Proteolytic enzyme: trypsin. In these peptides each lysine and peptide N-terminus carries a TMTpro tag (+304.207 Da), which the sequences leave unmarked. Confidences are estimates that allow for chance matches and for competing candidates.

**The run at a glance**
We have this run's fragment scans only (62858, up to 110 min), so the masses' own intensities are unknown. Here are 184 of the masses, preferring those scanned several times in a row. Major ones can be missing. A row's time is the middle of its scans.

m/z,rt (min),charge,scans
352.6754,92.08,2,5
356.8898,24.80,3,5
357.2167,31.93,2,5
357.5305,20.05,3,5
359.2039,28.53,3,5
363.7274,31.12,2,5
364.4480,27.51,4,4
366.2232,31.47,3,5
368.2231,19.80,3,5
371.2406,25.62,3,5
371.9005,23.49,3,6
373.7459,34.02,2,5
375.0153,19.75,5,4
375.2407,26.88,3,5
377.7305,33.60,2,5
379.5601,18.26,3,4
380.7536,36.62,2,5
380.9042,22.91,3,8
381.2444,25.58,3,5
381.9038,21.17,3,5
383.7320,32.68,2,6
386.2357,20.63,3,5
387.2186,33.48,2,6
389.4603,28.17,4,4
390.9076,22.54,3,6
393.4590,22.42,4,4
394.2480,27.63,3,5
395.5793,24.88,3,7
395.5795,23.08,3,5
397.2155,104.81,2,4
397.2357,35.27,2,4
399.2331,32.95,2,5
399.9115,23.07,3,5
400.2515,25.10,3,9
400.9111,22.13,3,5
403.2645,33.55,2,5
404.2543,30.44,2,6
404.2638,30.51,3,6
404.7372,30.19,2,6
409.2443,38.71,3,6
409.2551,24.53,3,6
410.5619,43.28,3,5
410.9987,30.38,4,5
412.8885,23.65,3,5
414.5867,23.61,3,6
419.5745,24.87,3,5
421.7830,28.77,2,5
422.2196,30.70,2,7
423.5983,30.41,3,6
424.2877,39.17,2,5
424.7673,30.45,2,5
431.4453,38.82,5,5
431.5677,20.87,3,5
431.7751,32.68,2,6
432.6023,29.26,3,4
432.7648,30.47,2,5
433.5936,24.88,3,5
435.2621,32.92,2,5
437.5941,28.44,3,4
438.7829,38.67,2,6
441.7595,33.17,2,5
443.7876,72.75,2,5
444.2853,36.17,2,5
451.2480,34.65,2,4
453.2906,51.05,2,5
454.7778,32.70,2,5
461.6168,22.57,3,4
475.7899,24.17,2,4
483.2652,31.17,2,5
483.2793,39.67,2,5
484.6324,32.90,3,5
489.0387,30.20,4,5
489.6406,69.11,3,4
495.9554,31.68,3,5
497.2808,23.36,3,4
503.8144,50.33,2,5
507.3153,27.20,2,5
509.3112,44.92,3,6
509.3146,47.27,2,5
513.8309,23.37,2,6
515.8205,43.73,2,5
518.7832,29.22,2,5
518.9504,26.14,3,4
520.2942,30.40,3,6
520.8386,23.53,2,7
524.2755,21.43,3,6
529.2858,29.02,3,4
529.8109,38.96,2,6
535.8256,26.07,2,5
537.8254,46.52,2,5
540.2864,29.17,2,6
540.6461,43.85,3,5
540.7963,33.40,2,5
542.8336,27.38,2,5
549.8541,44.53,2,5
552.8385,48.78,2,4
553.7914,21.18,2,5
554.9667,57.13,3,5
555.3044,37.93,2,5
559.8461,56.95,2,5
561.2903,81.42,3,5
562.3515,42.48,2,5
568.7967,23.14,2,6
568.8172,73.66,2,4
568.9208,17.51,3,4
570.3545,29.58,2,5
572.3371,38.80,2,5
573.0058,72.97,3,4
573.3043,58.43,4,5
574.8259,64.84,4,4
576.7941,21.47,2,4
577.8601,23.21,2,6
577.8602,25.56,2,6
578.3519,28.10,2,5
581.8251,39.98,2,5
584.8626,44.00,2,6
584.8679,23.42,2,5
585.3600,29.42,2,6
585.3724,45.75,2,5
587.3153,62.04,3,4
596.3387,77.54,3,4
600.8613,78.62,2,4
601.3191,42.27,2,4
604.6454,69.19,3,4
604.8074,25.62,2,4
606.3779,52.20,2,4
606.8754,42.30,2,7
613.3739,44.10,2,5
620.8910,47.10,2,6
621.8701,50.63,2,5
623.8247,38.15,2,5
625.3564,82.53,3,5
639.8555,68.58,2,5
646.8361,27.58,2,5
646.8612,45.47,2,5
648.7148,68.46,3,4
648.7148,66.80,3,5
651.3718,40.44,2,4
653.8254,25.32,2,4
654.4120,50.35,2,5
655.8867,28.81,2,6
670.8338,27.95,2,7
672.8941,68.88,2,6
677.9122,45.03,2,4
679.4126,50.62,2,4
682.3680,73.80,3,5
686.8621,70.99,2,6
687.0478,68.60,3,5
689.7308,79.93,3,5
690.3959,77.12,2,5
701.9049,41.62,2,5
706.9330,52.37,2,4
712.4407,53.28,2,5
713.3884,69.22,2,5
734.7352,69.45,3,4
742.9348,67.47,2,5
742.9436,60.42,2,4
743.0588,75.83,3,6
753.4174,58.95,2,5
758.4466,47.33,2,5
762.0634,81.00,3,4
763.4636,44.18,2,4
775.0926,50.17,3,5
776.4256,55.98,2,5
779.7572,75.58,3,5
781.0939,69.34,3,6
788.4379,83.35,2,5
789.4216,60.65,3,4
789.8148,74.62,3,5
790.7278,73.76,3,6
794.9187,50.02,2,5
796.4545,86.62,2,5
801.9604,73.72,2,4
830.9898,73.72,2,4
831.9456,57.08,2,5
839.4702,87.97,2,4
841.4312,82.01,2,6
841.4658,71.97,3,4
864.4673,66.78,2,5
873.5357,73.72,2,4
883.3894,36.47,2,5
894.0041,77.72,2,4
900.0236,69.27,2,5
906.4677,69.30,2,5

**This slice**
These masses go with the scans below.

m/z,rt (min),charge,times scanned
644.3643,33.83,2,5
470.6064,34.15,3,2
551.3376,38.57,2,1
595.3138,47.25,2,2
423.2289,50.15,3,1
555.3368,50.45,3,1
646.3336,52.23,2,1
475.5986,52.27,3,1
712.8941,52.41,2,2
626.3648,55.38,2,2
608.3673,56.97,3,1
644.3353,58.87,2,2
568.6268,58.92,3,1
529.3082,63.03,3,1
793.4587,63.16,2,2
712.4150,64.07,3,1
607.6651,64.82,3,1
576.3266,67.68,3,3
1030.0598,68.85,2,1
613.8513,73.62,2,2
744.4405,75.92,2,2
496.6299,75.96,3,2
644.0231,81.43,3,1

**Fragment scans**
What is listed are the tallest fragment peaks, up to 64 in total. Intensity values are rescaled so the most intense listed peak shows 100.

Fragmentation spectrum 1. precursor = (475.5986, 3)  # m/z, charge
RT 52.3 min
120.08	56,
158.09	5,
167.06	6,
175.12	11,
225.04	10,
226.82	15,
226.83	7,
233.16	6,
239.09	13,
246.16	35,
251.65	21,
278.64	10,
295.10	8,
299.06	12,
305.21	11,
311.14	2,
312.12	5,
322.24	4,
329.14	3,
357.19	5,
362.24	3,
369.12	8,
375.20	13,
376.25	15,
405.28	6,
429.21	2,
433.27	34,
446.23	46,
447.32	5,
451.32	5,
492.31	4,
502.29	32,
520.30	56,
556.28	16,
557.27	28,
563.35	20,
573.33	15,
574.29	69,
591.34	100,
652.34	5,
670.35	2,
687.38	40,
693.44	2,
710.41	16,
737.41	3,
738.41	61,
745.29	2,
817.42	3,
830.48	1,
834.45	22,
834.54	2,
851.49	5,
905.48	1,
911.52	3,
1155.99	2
Proposed peptide: QSAFLQAEAR - 99%
What each peak is: 120.08 (immonium F), 158.09 (y1-17), 175.12 (y1), 246.16 (y2), 278.64 (y5-18^2), 305.21 (cleaved tag), 311.14 (int(QAE-18)), 329.14 (int(QAE)), 357.19 (y3-18), 375.20 (y3), 405.28 (a1), 429.21 (y4-17), 433.27 (b1), 446.23 (y4), 492.31 (a2), 502.29 (b2-18), 520.30 (b2), 556.28 (y5-18), 557.27 (y5-17), 563.35 (a3), 573.33 (b3-18), 574.29 (y5), 591.34 (b3), 670.35 (y6-17), 687.38 (y6), 710.41 (a4), 738.41 (b4), 817.42 (y7-17), 834.45 (y7), 851.49 (b5), 905.48 (y8)

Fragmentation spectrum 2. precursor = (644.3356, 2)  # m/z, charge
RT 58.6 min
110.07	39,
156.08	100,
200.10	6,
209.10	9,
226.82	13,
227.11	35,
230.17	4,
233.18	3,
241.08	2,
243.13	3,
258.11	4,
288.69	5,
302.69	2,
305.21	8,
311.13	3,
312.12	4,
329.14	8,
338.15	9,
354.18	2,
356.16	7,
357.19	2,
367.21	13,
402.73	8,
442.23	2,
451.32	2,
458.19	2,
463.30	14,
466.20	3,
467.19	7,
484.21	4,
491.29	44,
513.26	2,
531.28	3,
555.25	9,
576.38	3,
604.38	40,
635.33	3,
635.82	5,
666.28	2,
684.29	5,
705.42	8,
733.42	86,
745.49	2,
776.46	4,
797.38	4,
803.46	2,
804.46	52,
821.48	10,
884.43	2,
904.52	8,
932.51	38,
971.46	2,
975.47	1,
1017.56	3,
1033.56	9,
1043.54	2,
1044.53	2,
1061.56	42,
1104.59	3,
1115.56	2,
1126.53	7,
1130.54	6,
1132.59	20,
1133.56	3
Proposed peptide: WLEAQEAH - 99%
What each peak is: 110.07 (immonium H), 156.08 (y1), 200.10 (int(AQ)), 209.10 (y2-18), 227.11 (y2), 243.13 (int(LE)), 258.11 (int(QE)), 305.21 (cleaved tag), 311.13 (int(EAQ-18)), 329.14 (int(EAQ)), 338.15 (y3-18), 356.16 (y3), 442.23 (int(LEAQ)), 458.19 (int(EAQE)), 463.30 (a1), 466.20 (y4-18), 467.19 (y4-17), 484.21 (y4), 491.29 (b1), 555.25 (y5), 576.38 (a2), 604.38 (b2), 635.33 (p-18^2), 635.82 (p-17^2), 666.28 (y6-18), 684.29 (y6), 705.42 (a3), 733.42 (b3), 776.46 (a4), 797.38 (y7), 804.46 (b4), 904.52 (a5), 932.51 (b5), 1033.56 (a6), 1043.54 (b6-18), 1044.53 (b6-17), 1061.56 (b6), 1104.59 (a7), 1115.56 (b7-17), 1132.59 (b7)

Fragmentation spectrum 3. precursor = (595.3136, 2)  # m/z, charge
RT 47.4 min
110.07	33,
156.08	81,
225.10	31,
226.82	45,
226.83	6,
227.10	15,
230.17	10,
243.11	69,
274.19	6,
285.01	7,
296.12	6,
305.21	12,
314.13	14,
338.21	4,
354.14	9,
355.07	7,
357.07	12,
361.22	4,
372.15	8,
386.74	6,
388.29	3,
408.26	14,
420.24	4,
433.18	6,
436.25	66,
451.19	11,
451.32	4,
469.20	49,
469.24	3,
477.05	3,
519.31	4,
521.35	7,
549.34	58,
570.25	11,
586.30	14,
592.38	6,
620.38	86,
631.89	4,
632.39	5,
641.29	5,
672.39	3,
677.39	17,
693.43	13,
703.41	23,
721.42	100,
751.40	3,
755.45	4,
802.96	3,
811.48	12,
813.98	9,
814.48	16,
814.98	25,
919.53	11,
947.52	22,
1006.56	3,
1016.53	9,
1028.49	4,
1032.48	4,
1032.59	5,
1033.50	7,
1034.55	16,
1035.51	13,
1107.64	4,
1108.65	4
Proposed peptide: MIATPESH - 99%
What each peak is: 110.07 (immonium H), 156.08 (y1), 225.10 (y2-18), 227.10 (int(PE)), 243.11 (y2), 296.12 (int(PES-18)), 305.21 (cleaved tag), 314.13 (int(PES)), 354.14 (y3-18), 372.15 (y3), 408.26 (a1), 436.25 (b1), 451.19 (y4-18), 469.20 (y4), 521.35 (a2), 549.34 (b2), 570.25 (y5), 586.30 (p-18^2), 592.38 (a3), 620.38 (b3), 641.29 (y6), 693.43 (a4), 703.41 (b4-18), 721.42 (b4), 919.53 (a6), 947.52 (b6), 1006.56 (a7), 1016.53 (b7-18), 1034.55 (b7)

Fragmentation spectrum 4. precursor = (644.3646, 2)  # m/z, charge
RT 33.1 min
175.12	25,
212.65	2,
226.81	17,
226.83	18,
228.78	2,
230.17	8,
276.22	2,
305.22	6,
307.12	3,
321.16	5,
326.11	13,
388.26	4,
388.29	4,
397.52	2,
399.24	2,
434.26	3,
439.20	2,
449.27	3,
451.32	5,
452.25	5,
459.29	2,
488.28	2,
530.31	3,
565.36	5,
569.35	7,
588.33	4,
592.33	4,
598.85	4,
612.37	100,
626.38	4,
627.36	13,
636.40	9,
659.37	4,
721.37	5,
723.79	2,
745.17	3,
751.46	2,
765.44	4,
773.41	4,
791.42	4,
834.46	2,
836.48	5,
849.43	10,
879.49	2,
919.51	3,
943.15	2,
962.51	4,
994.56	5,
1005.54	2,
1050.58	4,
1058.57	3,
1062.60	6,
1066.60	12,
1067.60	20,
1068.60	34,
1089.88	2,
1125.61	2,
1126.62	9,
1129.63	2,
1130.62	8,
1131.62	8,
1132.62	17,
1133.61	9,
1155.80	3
Proposed peptide: unknown

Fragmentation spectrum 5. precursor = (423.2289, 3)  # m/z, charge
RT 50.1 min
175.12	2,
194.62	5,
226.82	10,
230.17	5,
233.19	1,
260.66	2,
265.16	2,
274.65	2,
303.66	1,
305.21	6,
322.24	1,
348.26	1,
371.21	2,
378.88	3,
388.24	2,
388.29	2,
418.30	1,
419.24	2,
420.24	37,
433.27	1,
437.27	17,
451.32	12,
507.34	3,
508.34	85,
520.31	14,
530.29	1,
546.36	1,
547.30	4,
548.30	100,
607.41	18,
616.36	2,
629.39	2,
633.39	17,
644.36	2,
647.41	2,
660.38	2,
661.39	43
Proposed peptide: none found

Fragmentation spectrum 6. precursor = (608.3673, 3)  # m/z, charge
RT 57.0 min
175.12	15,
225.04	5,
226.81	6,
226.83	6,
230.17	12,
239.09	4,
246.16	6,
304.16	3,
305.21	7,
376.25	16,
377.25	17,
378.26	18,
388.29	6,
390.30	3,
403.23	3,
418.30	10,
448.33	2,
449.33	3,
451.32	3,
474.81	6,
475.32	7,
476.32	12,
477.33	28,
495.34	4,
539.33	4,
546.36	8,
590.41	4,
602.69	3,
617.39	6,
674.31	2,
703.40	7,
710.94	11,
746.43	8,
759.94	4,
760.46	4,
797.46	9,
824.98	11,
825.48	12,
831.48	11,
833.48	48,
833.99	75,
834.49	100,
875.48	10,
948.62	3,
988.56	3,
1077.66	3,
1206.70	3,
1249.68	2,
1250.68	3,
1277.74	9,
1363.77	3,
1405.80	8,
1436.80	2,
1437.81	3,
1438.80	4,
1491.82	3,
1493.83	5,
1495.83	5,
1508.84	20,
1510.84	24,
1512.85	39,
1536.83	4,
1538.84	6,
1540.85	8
Proposed peptide: LQAEELKVER - 99%
What each peak is: 175.12 (y1), 304.16 (y2), 305.21 (cleaved tag), 390.30 (a1), 403.23 (y3), 418.30 (b1), 474.81 (y5^2), 539.33 (y6^2), 546.36 (b2), 602.69 (p-17^3), 617.39 (b3), 703.40 (y9^2), 710.94 (b7^2), 746.43 (b4), 760.46 (b8^2), 824.98 (b9^2), 875.48 (b5), 948.62 (y5), 988.56 (b6), 1077.66 (y6), 1206.70 (y7), 1277.74 (y8), 1405.80 (y9)

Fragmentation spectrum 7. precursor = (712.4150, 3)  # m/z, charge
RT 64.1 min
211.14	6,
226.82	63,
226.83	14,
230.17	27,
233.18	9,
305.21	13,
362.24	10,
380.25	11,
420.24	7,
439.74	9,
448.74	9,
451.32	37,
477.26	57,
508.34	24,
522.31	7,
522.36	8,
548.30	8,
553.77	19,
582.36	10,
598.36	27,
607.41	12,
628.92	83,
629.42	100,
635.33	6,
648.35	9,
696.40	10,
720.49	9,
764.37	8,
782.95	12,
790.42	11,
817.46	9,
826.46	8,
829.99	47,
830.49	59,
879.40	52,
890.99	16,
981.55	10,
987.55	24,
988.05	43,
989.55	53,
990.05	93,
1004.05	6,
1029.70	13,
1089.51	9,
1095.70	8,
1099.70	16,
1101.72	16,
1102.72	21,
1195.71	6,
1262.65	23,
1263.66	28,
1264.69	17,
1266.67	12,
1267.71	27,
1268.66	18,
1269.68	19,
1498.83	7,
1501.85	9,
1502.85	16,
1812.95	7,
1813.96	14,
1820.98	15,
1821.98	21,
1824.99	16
Proposed peptide: GN[Deamidated]ASEDARPIVLVGK - 99%
What each peak is: 305.21 (cleaved tag), 362.24 (b1), 451.32 (y1), 477.26 (b2), 508.34 (y2), 548.30 (b3), 553.77 (b8^2), 607.41 (y3), 628.92 (y9^2), 629.42 (y9^2 13C), 635.33 (b4), 720.49 (y4), 764.37 (b5), 829.99 (y13^2), 830.49 (y13^2 13C), 879.40 (b6), 1029.70 (y7), 1089.51 (b8-17)

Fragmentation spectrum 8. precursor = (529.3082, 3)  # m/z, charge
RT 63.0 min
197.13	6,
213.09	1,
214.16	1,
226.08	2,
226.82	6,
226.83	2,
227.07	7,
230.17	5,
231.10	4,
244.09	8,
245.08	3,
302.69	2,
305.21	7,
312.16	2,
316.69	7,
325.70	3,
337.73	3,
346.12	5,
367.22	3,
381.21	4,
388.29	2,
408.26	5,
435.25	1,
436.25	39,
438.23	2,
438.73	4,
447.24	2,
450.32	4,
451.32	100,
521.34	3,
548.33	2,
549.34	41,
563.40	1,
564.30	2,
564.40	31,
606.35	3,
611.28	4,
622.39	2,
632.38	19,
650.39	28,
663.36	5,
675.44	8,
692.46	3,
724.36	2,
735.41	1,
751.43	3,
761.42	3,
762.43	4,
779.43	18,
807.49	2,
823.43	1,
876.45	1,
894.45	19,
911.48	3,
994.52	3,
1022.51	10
Proposed peptide: MLTEDQIK - 99%
What each peak is: 213.09 (int(TE-18)), 227.07 (int(ED-18)), 231.10 (int(TE)), 244.09 (int(DQ)), 245.08 (int(ED)), 305.21 (cleaved tag), 346.12 (int(TED)), 408.26 (a1), 436.25 (b1), 451.32 (y1), 521.34 (a2), 549.34 (b2), 564.40 (y2), 622.39 (a3), 632.38 (b3-18), 650.39 (b3), 675.44 (y3-17), 692.46 (y3), 751.43 (a4), 761.42 (b4-18), 779.43 (b4), 807.49 (y4), 876.45 (b5-18), 894.45 (b5), 994.52 (a6), 1022.51 (b6)

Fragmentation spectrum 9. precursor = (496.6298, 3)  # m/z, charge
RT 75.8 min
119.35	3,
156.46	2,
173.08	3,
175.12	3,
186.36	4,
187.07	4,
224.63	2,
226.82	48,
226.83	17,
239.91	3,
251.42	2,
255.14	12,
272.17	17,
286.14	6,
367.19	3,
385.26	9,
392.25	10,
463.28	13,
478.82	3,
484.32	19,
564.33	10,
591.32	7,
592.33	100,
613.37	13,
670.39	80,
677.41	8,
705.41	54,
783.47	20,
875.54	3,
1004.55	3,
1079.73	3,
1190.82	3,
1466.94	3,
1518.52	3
Proposed peptide: SAEIIGEVLPR - 99%
What each peak is: 175.12 (y1), 187.07 (int(GE)), 255.14 (y2-17), 272.17 (y2), 286.14 (int(GEV)), 385.26 (y3), 392.25 (b1), 463.28 (b2), 484.32 (y4), 564.33 (a3), 592.33 (b3), 613.37 (y5), 670.39 (y6), 677.41 (a4), 705.41 (b4), 783.47 (y7), 1004.55 (b7)

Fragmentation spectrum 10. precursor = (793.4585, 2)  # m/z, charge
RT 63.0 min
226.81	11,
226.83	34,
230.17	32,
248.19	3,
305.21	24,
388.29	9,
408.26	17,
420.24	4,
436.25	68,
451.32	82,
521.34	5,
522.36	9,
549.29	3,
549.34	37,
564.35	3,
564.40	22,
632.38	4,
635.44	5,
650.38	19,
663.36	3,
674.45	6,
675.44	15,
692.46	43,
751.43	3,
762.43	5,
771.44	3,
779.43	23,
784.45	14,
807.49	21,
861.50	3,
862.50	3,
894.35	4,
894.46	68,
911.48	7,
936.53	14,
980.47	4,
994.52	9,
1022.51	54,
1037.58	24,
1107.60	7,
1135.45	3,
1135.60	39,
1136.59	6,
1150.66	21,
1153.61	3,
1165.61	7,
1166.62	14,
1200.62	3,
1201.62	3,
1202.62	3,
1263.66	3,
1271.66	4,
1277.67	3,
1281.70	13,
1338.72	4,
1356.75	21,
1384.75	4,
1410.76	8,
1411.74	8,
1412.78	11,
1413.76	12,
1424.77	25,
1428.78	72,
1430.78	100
Same neutral mass as scan 8, at another charge and at about the same time. Shared peaks include that scan's b3, b4, b5, b6, y1, y2, y3 and y4.
Proposed peptide: MLTEDQIK - 99%
What each peak is: 305.21 (cleaved tag), 408.26 (a1), 436.25 (b1), 451.32 (y1), 521.34 (a2), 549.34 (b2), 564.40 (y2), 632.38 (b3-18), 650.38 (b3), 674.45 (y3-18), 675.44 (y3-17), 692.46 (y3), 751.43 (a4), 779.43 (b4), 784.45 (p-18^2), 807.49 (y4), 894.46 (b5), 936.53 (y5), 994.52 (a6), 1022.51 (b6), 1037.58 (y6), 1107.60 (a7), 1135.60 (b7), 1150.66 (y7)

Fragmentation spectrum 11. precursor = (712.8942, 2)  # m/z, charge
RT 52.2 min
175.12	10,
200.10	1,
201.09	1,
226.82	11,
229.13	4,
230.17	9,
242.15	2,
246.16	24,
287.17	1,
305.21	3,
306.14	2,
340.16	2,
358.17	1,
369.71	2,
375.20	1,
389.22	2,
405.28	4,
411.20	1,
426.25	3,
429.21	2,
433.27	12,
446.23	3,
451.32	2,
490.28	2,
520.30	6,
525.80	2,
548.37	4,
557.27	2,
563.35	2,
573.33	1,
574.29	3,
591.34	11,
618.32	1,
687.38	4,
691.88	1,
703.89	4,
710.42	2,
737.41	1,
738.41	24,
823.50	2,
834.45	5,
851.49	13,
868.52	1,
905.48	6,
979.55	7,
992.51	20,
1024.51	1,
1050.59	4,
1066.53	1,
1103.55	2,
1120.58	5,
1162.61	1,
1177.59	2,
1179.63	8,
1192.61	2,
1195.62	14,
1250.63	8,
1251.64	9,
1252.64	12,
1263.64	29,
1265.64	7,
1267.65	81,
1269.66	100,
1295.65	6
The same neutral mass as scan 1, in a different charge state and at about the same time. Recurring here: that scan's y1, y2, y3, y4, y5, y6, y7 and y8.
Proposed peptide: QSAFLQAEAR - 99%
What each peak is: 175.12 (y1), 229.13 (y2-17), 246.16 (y2), 305.21 (cleaved tag), 306.14 (int(SAF)), 358.17 (y3-17), 375.20 (y3), 389.22 (int(FLQ)), 405.28 (a1), 429.21 (y4-17), 433.27 (b1), 446.23 (y4), 520.30 (b2), 557.27 (y5-17), 563.35 (a3), 573.33 (b3-18), 574.29 (y5), 591.34 (b3), 687.38 (y6), 703.89 (p-18^2), 710.42 (a4), 738.41 (b4), 823.50 (a5), 834.45 (y7), 851.49 (b5), 905.48 (y8), 979.55 (b6), 992.51 (y9), 1050.59 (b7), 1162.61 (b8-17), 1179.63 (b8)

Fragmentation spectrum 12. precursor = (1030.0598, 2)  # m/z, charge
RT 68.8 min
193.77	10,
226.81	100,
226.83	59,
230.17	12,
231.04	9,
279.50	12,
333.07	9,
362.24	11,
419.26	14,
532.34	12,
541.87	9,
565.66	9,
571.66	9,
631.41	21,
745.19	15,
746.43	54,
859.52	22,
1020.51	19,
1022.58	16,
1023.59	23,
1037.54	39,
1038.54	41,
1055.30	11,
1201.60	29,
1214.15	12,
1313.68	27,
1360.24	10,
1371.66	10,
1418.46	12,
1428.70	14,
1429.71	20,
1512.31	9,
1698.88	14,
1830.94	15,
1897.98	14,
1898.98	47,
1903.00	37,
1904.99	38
Proposed peptide: GGIVDIYPPTENQPVR - 90%
What each peak is: 362.24 (b1), 419.26 (b2), 532.34 (b3), 631.41 (b4), 746.43 (b5), 859.52 (b6), 1020.51 (y9-17), 1022.58 (b7), 1037.54 (y9), 1038.54 (y9 13C), 1313.68 (y11), 1428.70 (y12), 1429.71 (y12 13C)

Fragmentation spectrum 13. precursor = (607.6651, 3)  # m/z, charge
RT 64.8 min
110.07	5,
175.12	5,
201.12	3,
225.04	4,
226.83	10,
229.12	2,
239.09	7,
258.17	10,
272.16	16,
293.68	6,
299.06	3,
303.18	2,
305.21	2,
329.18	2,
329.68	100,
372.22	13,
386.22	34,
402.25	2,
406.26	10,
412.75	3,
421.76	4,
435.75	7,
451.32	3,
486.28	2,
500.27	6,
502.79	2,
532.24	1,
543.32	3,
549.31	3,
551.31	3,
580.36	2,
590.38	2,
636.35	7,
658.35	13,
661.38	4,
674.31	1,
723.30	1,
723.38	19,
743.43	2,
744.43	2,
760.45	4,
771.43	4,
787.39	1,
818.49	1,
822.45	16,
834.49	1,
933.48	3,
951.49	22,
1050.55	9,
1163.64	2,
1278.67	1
Proposed peptide: THDLVEVSSFVQR - 99%
What each peak is: 110.07 (immonium H), 175.12 (y1), 201.12 (int(DL-28)), 229.12 (int(DL)), 272.16 (b2^2), 303.18 (y2), 305.21 (cleaved tag), 329.68 (b3^2), 386.22 (b4^2), 402.25 (y3), 406.26 (b1), 435.75 (b5^2), 500.27 (b6^2), 543.32 (b2), 549.31 (y4), 636.35 (y5), 658.35 (b3), 723.38 (y6), 771.43 (b4), 822.45 (y7), 933.48 (y8-18), 951.49 (y8), 1050.55 (y9), 1163.64 (y10), 1278.67 (y11)

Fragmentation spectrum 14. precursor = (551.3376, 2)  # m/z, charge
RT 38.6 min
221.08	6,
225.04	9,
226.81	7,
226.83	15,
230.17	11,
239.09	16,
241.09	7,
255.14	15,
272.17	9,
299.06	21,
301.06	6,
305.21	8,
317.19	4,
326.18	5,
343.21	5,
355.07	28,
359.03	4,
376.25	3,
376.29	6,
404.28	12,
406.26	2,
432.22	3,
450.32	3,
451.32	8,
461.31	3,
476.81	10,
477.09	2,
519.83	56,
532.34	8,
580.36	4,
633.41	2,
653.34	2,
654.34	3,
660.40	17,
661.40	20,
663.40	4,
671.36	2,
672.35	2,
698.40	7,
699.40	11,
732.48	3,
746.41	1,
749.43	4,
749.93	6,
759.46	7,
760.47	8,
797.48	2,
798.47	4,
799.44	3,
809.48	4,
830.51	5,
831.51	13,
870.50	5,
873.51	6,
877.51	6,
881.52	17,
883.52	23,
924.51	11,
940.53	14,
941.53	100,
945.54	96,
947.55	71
Proposed peptide: VGAQVAPR - 90%
What each peak is: 255.14 (y2-17), 272.17 (y2), 305.21 (cleaved tag), 326.18 (y3-17), 343.21 (y3), 376.29 (a1), 404.28 (b1), 461.31 (b2), 532.34 (b3), 660.40 (b4), 698.40 (y7), 759.46 (b5), 830.51 (b6)

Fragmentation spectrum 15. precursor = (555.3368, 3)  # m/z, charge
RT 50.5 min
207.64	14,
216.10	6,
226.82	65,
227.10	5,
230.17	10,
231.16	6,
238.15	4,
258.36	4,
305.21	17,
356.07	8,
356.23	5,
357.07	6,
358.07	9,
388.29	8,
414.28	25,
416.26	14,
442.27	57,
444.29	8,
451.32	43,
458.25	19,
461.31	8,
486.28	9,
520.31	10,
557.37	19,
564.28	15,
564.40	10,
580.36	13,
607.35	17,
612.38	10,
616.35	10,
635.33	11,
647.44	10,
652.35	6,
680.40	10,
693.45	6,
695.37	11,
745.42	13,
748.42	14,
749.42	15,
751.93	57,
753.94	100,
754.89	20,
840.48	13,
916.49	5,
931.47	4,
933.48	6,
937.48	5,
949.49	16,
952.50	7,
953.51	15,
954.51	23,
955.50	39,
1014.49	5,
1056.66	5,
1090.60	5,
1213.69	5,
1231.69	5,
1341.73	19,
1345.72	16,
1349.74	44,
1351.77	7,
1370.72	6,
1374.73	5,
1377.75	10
Proposed peptide: RIPGENLEK - 70%
What each peak is: 231.16 (b1^2), 305.21 (cleaved tag), 356.23 (b4-17^2), 451.32 (y1), 461.31 (b1), 486.28 (b6^2), 557.37 (b2-17), 580.36 (y2), 607.35 (b8^2), 693.45 (y3), 840.48 (b5-17), 1090.60 (y7), 1213.69 (b8)

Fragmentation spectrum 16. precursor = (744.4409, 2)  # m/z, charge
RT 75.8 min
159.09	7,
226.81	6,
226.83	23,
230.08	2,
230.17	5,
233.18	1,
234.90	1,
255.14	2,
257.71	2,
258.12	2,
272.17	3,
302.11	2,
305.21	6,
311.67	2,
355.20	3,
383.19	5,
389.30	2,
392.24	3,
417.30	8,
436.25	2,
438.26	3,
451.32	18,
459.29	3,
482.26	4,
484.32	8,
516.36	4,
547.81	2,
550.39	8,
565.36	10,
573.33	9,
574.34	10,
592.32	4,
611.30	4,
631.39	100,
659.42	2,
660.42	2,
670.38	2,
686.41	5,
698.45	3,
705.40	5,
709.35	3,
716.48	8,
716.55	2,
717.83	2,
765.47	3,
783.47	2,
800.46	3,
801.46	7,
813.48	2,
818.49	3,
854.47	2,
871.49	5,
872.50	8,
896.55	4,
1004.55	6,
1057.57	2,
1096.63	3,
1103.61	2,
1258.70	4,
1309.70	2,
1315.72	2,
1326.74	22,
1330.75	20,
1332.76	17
Same neutral mass as scan 9, in a different charge state and at about the same time. Recurring here: scan 9's b1, b3, b4, b7, y2, y4, y6 and y7.
Proposed peptide: SAEIIGEVLPR - 90%
What each peak is: 255.14 (y2-17), 272.17 (y2), 305.21 (cleaved tag), 392.24 (b1), 484.32 (y4), 592.32 (b3), 670.38 (y6), 705.40 (b4), 783.47 (y7), 818.49 (b5), 896.55 (y8), 1004.55 (b7), 1096.63 (y10), 1103.61 (b8)

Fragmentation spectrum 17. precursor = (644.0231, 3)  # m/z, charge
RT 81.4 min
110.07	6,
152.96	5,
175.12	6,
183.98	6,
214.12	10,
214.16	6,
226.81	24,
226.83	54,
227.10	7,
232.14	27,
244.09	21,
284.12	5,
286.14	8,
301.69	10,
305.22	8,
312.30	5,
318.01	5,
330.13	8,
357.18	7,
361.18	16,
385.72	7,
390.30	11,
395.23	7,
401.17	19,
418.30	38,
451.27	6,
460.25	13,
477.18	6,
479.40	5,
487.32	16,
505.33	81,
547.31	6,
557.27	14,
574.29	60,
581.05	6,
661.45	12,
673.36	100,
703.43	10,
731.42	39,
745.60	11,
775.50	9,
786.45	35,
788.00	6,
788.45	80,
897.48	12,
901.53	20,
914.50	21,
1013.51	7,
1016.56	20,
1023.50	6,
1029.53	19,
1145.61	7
Proposed peptide: ISPEGLDQLVNVEGR - 99%
What each peak is: 175.12 (y1), 214.12 (int(VN)), 227.10 (int(PE)), 232.14 (y2), 244.09 (int(DQ)), 284.12 (int(PEG)), 286.14 (int(GLD)), 305.22 (cleaved tag), 357.18 (int(LDQ)), 361.18 (y3), 390.30 (a1), 418.30 (b1), 460.25 (y4), 487.32 (b2-18), 505.33 (b2), 557.27 (y5-17), 574.29 (y5), 673.36 (y6), 731.42 (b4), 786.45 (y7), 788.45 (b5), 897.48 (y8-17), 901.53 (b6), 914.50 (y8), 1016.56 (b7), 1029.53 (y9)

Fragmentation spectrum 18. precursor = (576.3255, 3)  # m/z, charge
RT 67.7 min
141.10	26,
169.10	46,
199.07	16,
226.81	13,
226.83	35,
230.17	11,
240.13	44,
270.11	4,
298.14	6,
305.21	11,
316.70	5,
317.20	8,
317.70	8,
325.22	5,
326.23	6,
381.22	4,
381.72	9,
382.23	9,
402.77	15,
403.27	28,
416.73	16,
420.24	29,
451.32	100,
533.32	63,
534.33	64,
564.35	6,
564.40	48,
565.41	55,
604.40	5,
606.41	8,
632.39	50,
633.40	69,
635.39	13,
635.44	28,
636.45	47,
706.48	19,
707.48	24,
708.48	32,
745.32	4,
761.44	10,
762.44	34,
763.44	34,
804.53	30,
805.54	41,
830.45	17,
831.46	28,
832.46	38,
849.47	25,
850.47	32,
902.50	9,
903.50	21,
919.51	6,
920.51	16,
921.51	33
Proposed peptide: DIVEAYFMK via the M+3 peak - 99%
What each peak is: 305.21 (cleaved tag), 420.24 (b1), 451.32 (y1), 533.32 (b2), 534.33 (b2 13C), 564.35 (y2-18), 604.40 (a3), 632.39 (b3), 633.40 (b3 13C), 761.44 (b4), 762.44 (b4 13C), 763.44 (b4 13C2)

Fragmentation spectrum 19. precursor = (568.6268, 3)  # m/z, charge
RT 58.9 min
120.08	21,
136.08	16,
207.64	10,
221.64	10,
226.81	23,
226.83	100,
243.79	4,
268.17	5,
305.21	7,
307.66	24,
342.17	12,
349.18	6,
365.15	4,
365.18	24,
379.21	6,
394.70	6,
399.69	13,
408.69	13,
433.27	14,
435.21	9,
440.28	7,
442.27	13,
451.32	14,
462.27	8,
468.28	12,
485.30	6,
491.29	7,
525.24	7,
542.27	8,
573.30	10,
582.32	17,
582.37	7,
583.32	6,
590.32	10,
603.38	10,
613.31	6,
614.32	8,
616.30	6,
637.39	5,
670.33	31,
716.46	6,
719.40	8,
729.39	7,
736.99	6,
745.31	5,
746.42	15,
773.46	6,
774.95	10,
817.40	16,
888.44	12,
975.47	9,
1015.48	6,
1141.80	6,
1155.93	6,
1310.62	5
Proposed peptide: YNFNDGVQISSR - 99%
What each peak is: 120.08 (immonium F), 136.08 (immonium Y), 305.21 (cleaved tag), 349.18 (y3), 440.28 (a1), 462.27 (y4), 468.28 (b1), 573.30 (y5-17), 582.32 (b2), 590.32 (y5), 729.39 (b3), 746.42 (y7), 975.47 (y9), 1015.48 (b6)

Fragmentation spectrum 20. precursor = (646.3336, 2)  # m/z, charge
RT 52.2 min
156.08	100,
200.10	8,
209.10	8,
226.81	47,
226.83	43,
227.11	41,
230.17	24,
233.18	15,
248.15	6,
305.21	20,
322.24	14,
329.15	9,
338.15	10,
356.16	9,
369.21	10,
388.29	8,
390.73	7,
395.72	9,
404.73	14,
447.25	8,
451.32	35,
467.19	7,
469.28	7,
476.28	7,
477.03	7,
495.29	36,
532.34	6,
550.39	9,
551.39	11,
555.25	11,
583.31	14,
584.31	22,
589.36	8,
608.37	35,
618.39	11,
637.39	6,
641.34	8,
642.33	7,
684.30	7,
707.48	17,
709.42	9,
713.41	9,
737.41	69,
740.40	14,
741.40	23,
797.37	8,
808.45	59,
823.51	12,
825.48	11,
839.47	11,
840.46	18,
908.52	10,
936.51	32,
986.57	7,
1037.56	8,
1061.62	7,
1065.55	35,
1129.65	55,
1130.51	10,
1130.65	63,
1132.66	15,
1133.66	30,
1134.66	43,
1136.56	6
Relative to scan 2, this peptide measures about 4.00 Da heavier. The peaks in common include scan 2's y1, y2, y3, y5, y6 and y7. Shifted by that mass: scan 2's b1 to 495.29, b2 to 608.37, b3 to 737.41, b4 to 808.45, b5 to 936.51.
Proposed peptide: W[Trp->Kynurenin]LEAQEAH - 90%
What each peak is: 156.08 (y1), 209.10 (y2-18), 227.11 (y2), 305.21 (cleaved tag), 329.15 (int(EAQ)), 338.15 (y3-18), 356.16 (y3), 467.19 (y4-17), 495.29 (b1), 555.25 (y5), 608.37 (b2), 684.30 (y6), 709.42 (a3), 737.41 (b3), 797.37 (y7), 808.45 (b4), 908.52 (a5), 936.51 (b5), 1037.56 (a6), 1065.55 (b6)

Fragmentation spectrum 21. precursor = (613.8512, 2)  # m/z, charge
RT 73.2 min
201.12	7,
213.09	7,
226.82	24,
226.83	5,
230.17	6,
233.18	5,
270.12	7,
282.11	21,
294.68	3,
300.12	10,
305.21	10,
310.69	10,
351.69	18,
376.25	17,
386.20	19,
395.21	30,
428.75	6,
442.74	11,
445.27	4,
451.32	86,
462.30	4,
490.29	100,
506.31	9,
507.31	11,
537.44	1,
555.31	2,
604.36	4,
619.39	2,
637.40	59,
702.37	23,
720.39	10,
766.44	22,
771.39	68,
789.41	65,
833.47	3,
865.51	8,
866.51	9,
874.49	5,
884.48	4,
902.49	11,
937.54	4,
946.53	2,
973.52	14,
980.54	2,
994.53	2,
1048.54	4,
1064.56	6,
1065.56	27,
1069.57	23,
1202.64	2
Proposed peptide: unassigned
Seems to contain ions of: ANPDSLAVEWK/3 at m/z 613.35, with 451.32 (y1), 490.29 (b2), 637.40 (y2), 702.37 (b4), 766.44 (y3), 789.41 (b5), 865.51 (y4), 902.49 (b6), 973.52 (b7)

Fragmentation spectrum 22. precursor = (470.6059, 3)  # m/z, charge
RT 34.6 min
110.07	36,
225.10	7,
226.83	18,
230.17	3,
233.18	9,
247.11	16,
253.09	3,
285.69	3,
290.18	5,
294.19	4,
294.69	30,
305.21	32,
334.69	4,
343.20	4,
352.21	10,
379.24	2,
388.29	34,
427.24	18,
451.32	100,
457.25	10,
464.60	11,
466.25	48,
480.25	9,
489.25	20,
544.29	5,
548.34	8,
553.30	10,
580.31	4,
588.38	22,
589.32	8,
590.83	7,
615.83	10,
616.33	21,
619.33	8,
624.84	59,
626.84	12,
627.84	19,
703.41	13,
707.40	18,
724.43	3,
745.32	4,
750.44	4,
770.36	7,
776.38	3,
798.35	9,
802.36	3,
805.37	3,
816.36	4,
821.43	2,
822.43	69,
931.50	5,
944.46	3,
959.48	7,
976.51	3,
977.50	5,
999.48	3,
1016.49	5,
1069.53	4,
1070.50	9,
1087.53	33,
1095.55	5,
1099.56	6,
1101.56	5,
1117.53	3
Proposed peptide: TM[Oxidation]TPAHK - 60%
What each peak is: 110.07 (immonium H), 294.69 (y2^2), 305.21 (cleaved tag), 451.32 (y1), 464.60 (p-18^3), 480.25 (b6^2), 553.30 (b2), 588.38 (y2), 822.43 (b5), 931.50 (a6), 959.48 (b6)

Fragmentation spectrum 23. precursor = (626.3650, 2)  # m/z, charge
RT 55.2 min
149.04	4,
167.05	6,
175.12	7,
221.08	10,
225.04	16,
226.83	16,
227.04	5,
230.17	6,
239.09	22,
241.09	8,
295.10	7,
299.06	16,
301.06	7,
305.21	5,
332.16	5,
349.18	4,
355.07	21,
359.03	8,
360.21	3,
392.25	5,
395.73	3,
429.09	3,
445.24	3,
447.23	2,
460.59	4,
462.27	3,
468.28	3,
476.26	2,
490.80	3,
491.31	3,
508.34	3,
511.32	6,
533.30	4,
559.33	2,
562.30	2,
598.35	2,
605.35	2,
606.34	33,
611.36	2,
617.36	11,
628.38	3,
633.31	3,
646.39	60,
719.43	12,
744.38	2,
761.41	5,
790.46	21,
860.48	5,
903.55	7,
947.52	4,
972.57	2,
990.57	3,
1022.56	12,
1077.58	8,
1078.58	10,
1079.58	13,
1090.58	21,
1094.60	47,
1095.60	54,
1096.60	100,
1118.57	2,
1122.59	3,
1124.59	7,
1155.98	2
Proposed peptide: SVDIALSSR - 99%
What each peak is: 175.12 (y1), 305.21 (cleaved tag), 332.16 (y3-17), 349.18 (y3), 392.25 (b1), 445.24 (y4-17), 462.27 (y4), 491.31 (b2), 533.30 (y5), 606.34 (b3), 617.36 (p-18^2), 628.38 (y6-18), 646.39 (y6), 719.43 (b4), 744.38 (y7-17), 761.41 (y7), 790.46 (b5), 860.48 (y8), 903.55 (b6), 972.57 (b7-18), 990.57 (b7)

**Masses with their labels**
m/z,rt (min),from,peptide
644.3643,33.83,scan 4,unlabelled
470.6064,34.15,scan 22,TM[Oxidation]TPAHK (uncertain)
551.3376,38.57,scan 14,VGAQVAPR
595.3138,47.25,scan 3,MIATPESH
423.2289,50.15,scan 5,unlabelled
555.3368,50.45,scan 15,RIPGENLEK (uncertain)
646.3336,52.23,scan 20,W[Trp->Kynurenin]LEAQEAH
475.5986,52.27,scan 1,QSAFLQAEAR
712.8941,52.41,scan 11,QSAFLQAEAR
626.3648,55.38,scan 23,SVDIALSSR
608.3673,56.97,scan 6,LQAEELKVER
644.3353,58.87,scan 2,WLEAQEAH
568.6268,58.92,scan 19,YNFNDGVQISSR
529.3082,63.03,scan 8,MLTEDQIK
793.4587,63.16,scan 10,MLTEDQIK
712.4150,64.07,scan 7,GN[Deamidated]ASEDARPIVLVGK
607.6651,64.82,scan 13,THDLVEVSSFVQR
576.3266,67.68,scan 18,DIVEAYFMK via the M+3 peak
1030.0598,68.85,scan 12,GGIVDIYPPTENQPVR
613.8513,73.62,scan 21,unlabelled
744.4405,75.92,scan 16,SAEIIGEVLPR
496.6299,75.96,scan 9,SAEIIGEVLPR
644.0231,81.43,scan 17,ISPEGLDQLVNVEGR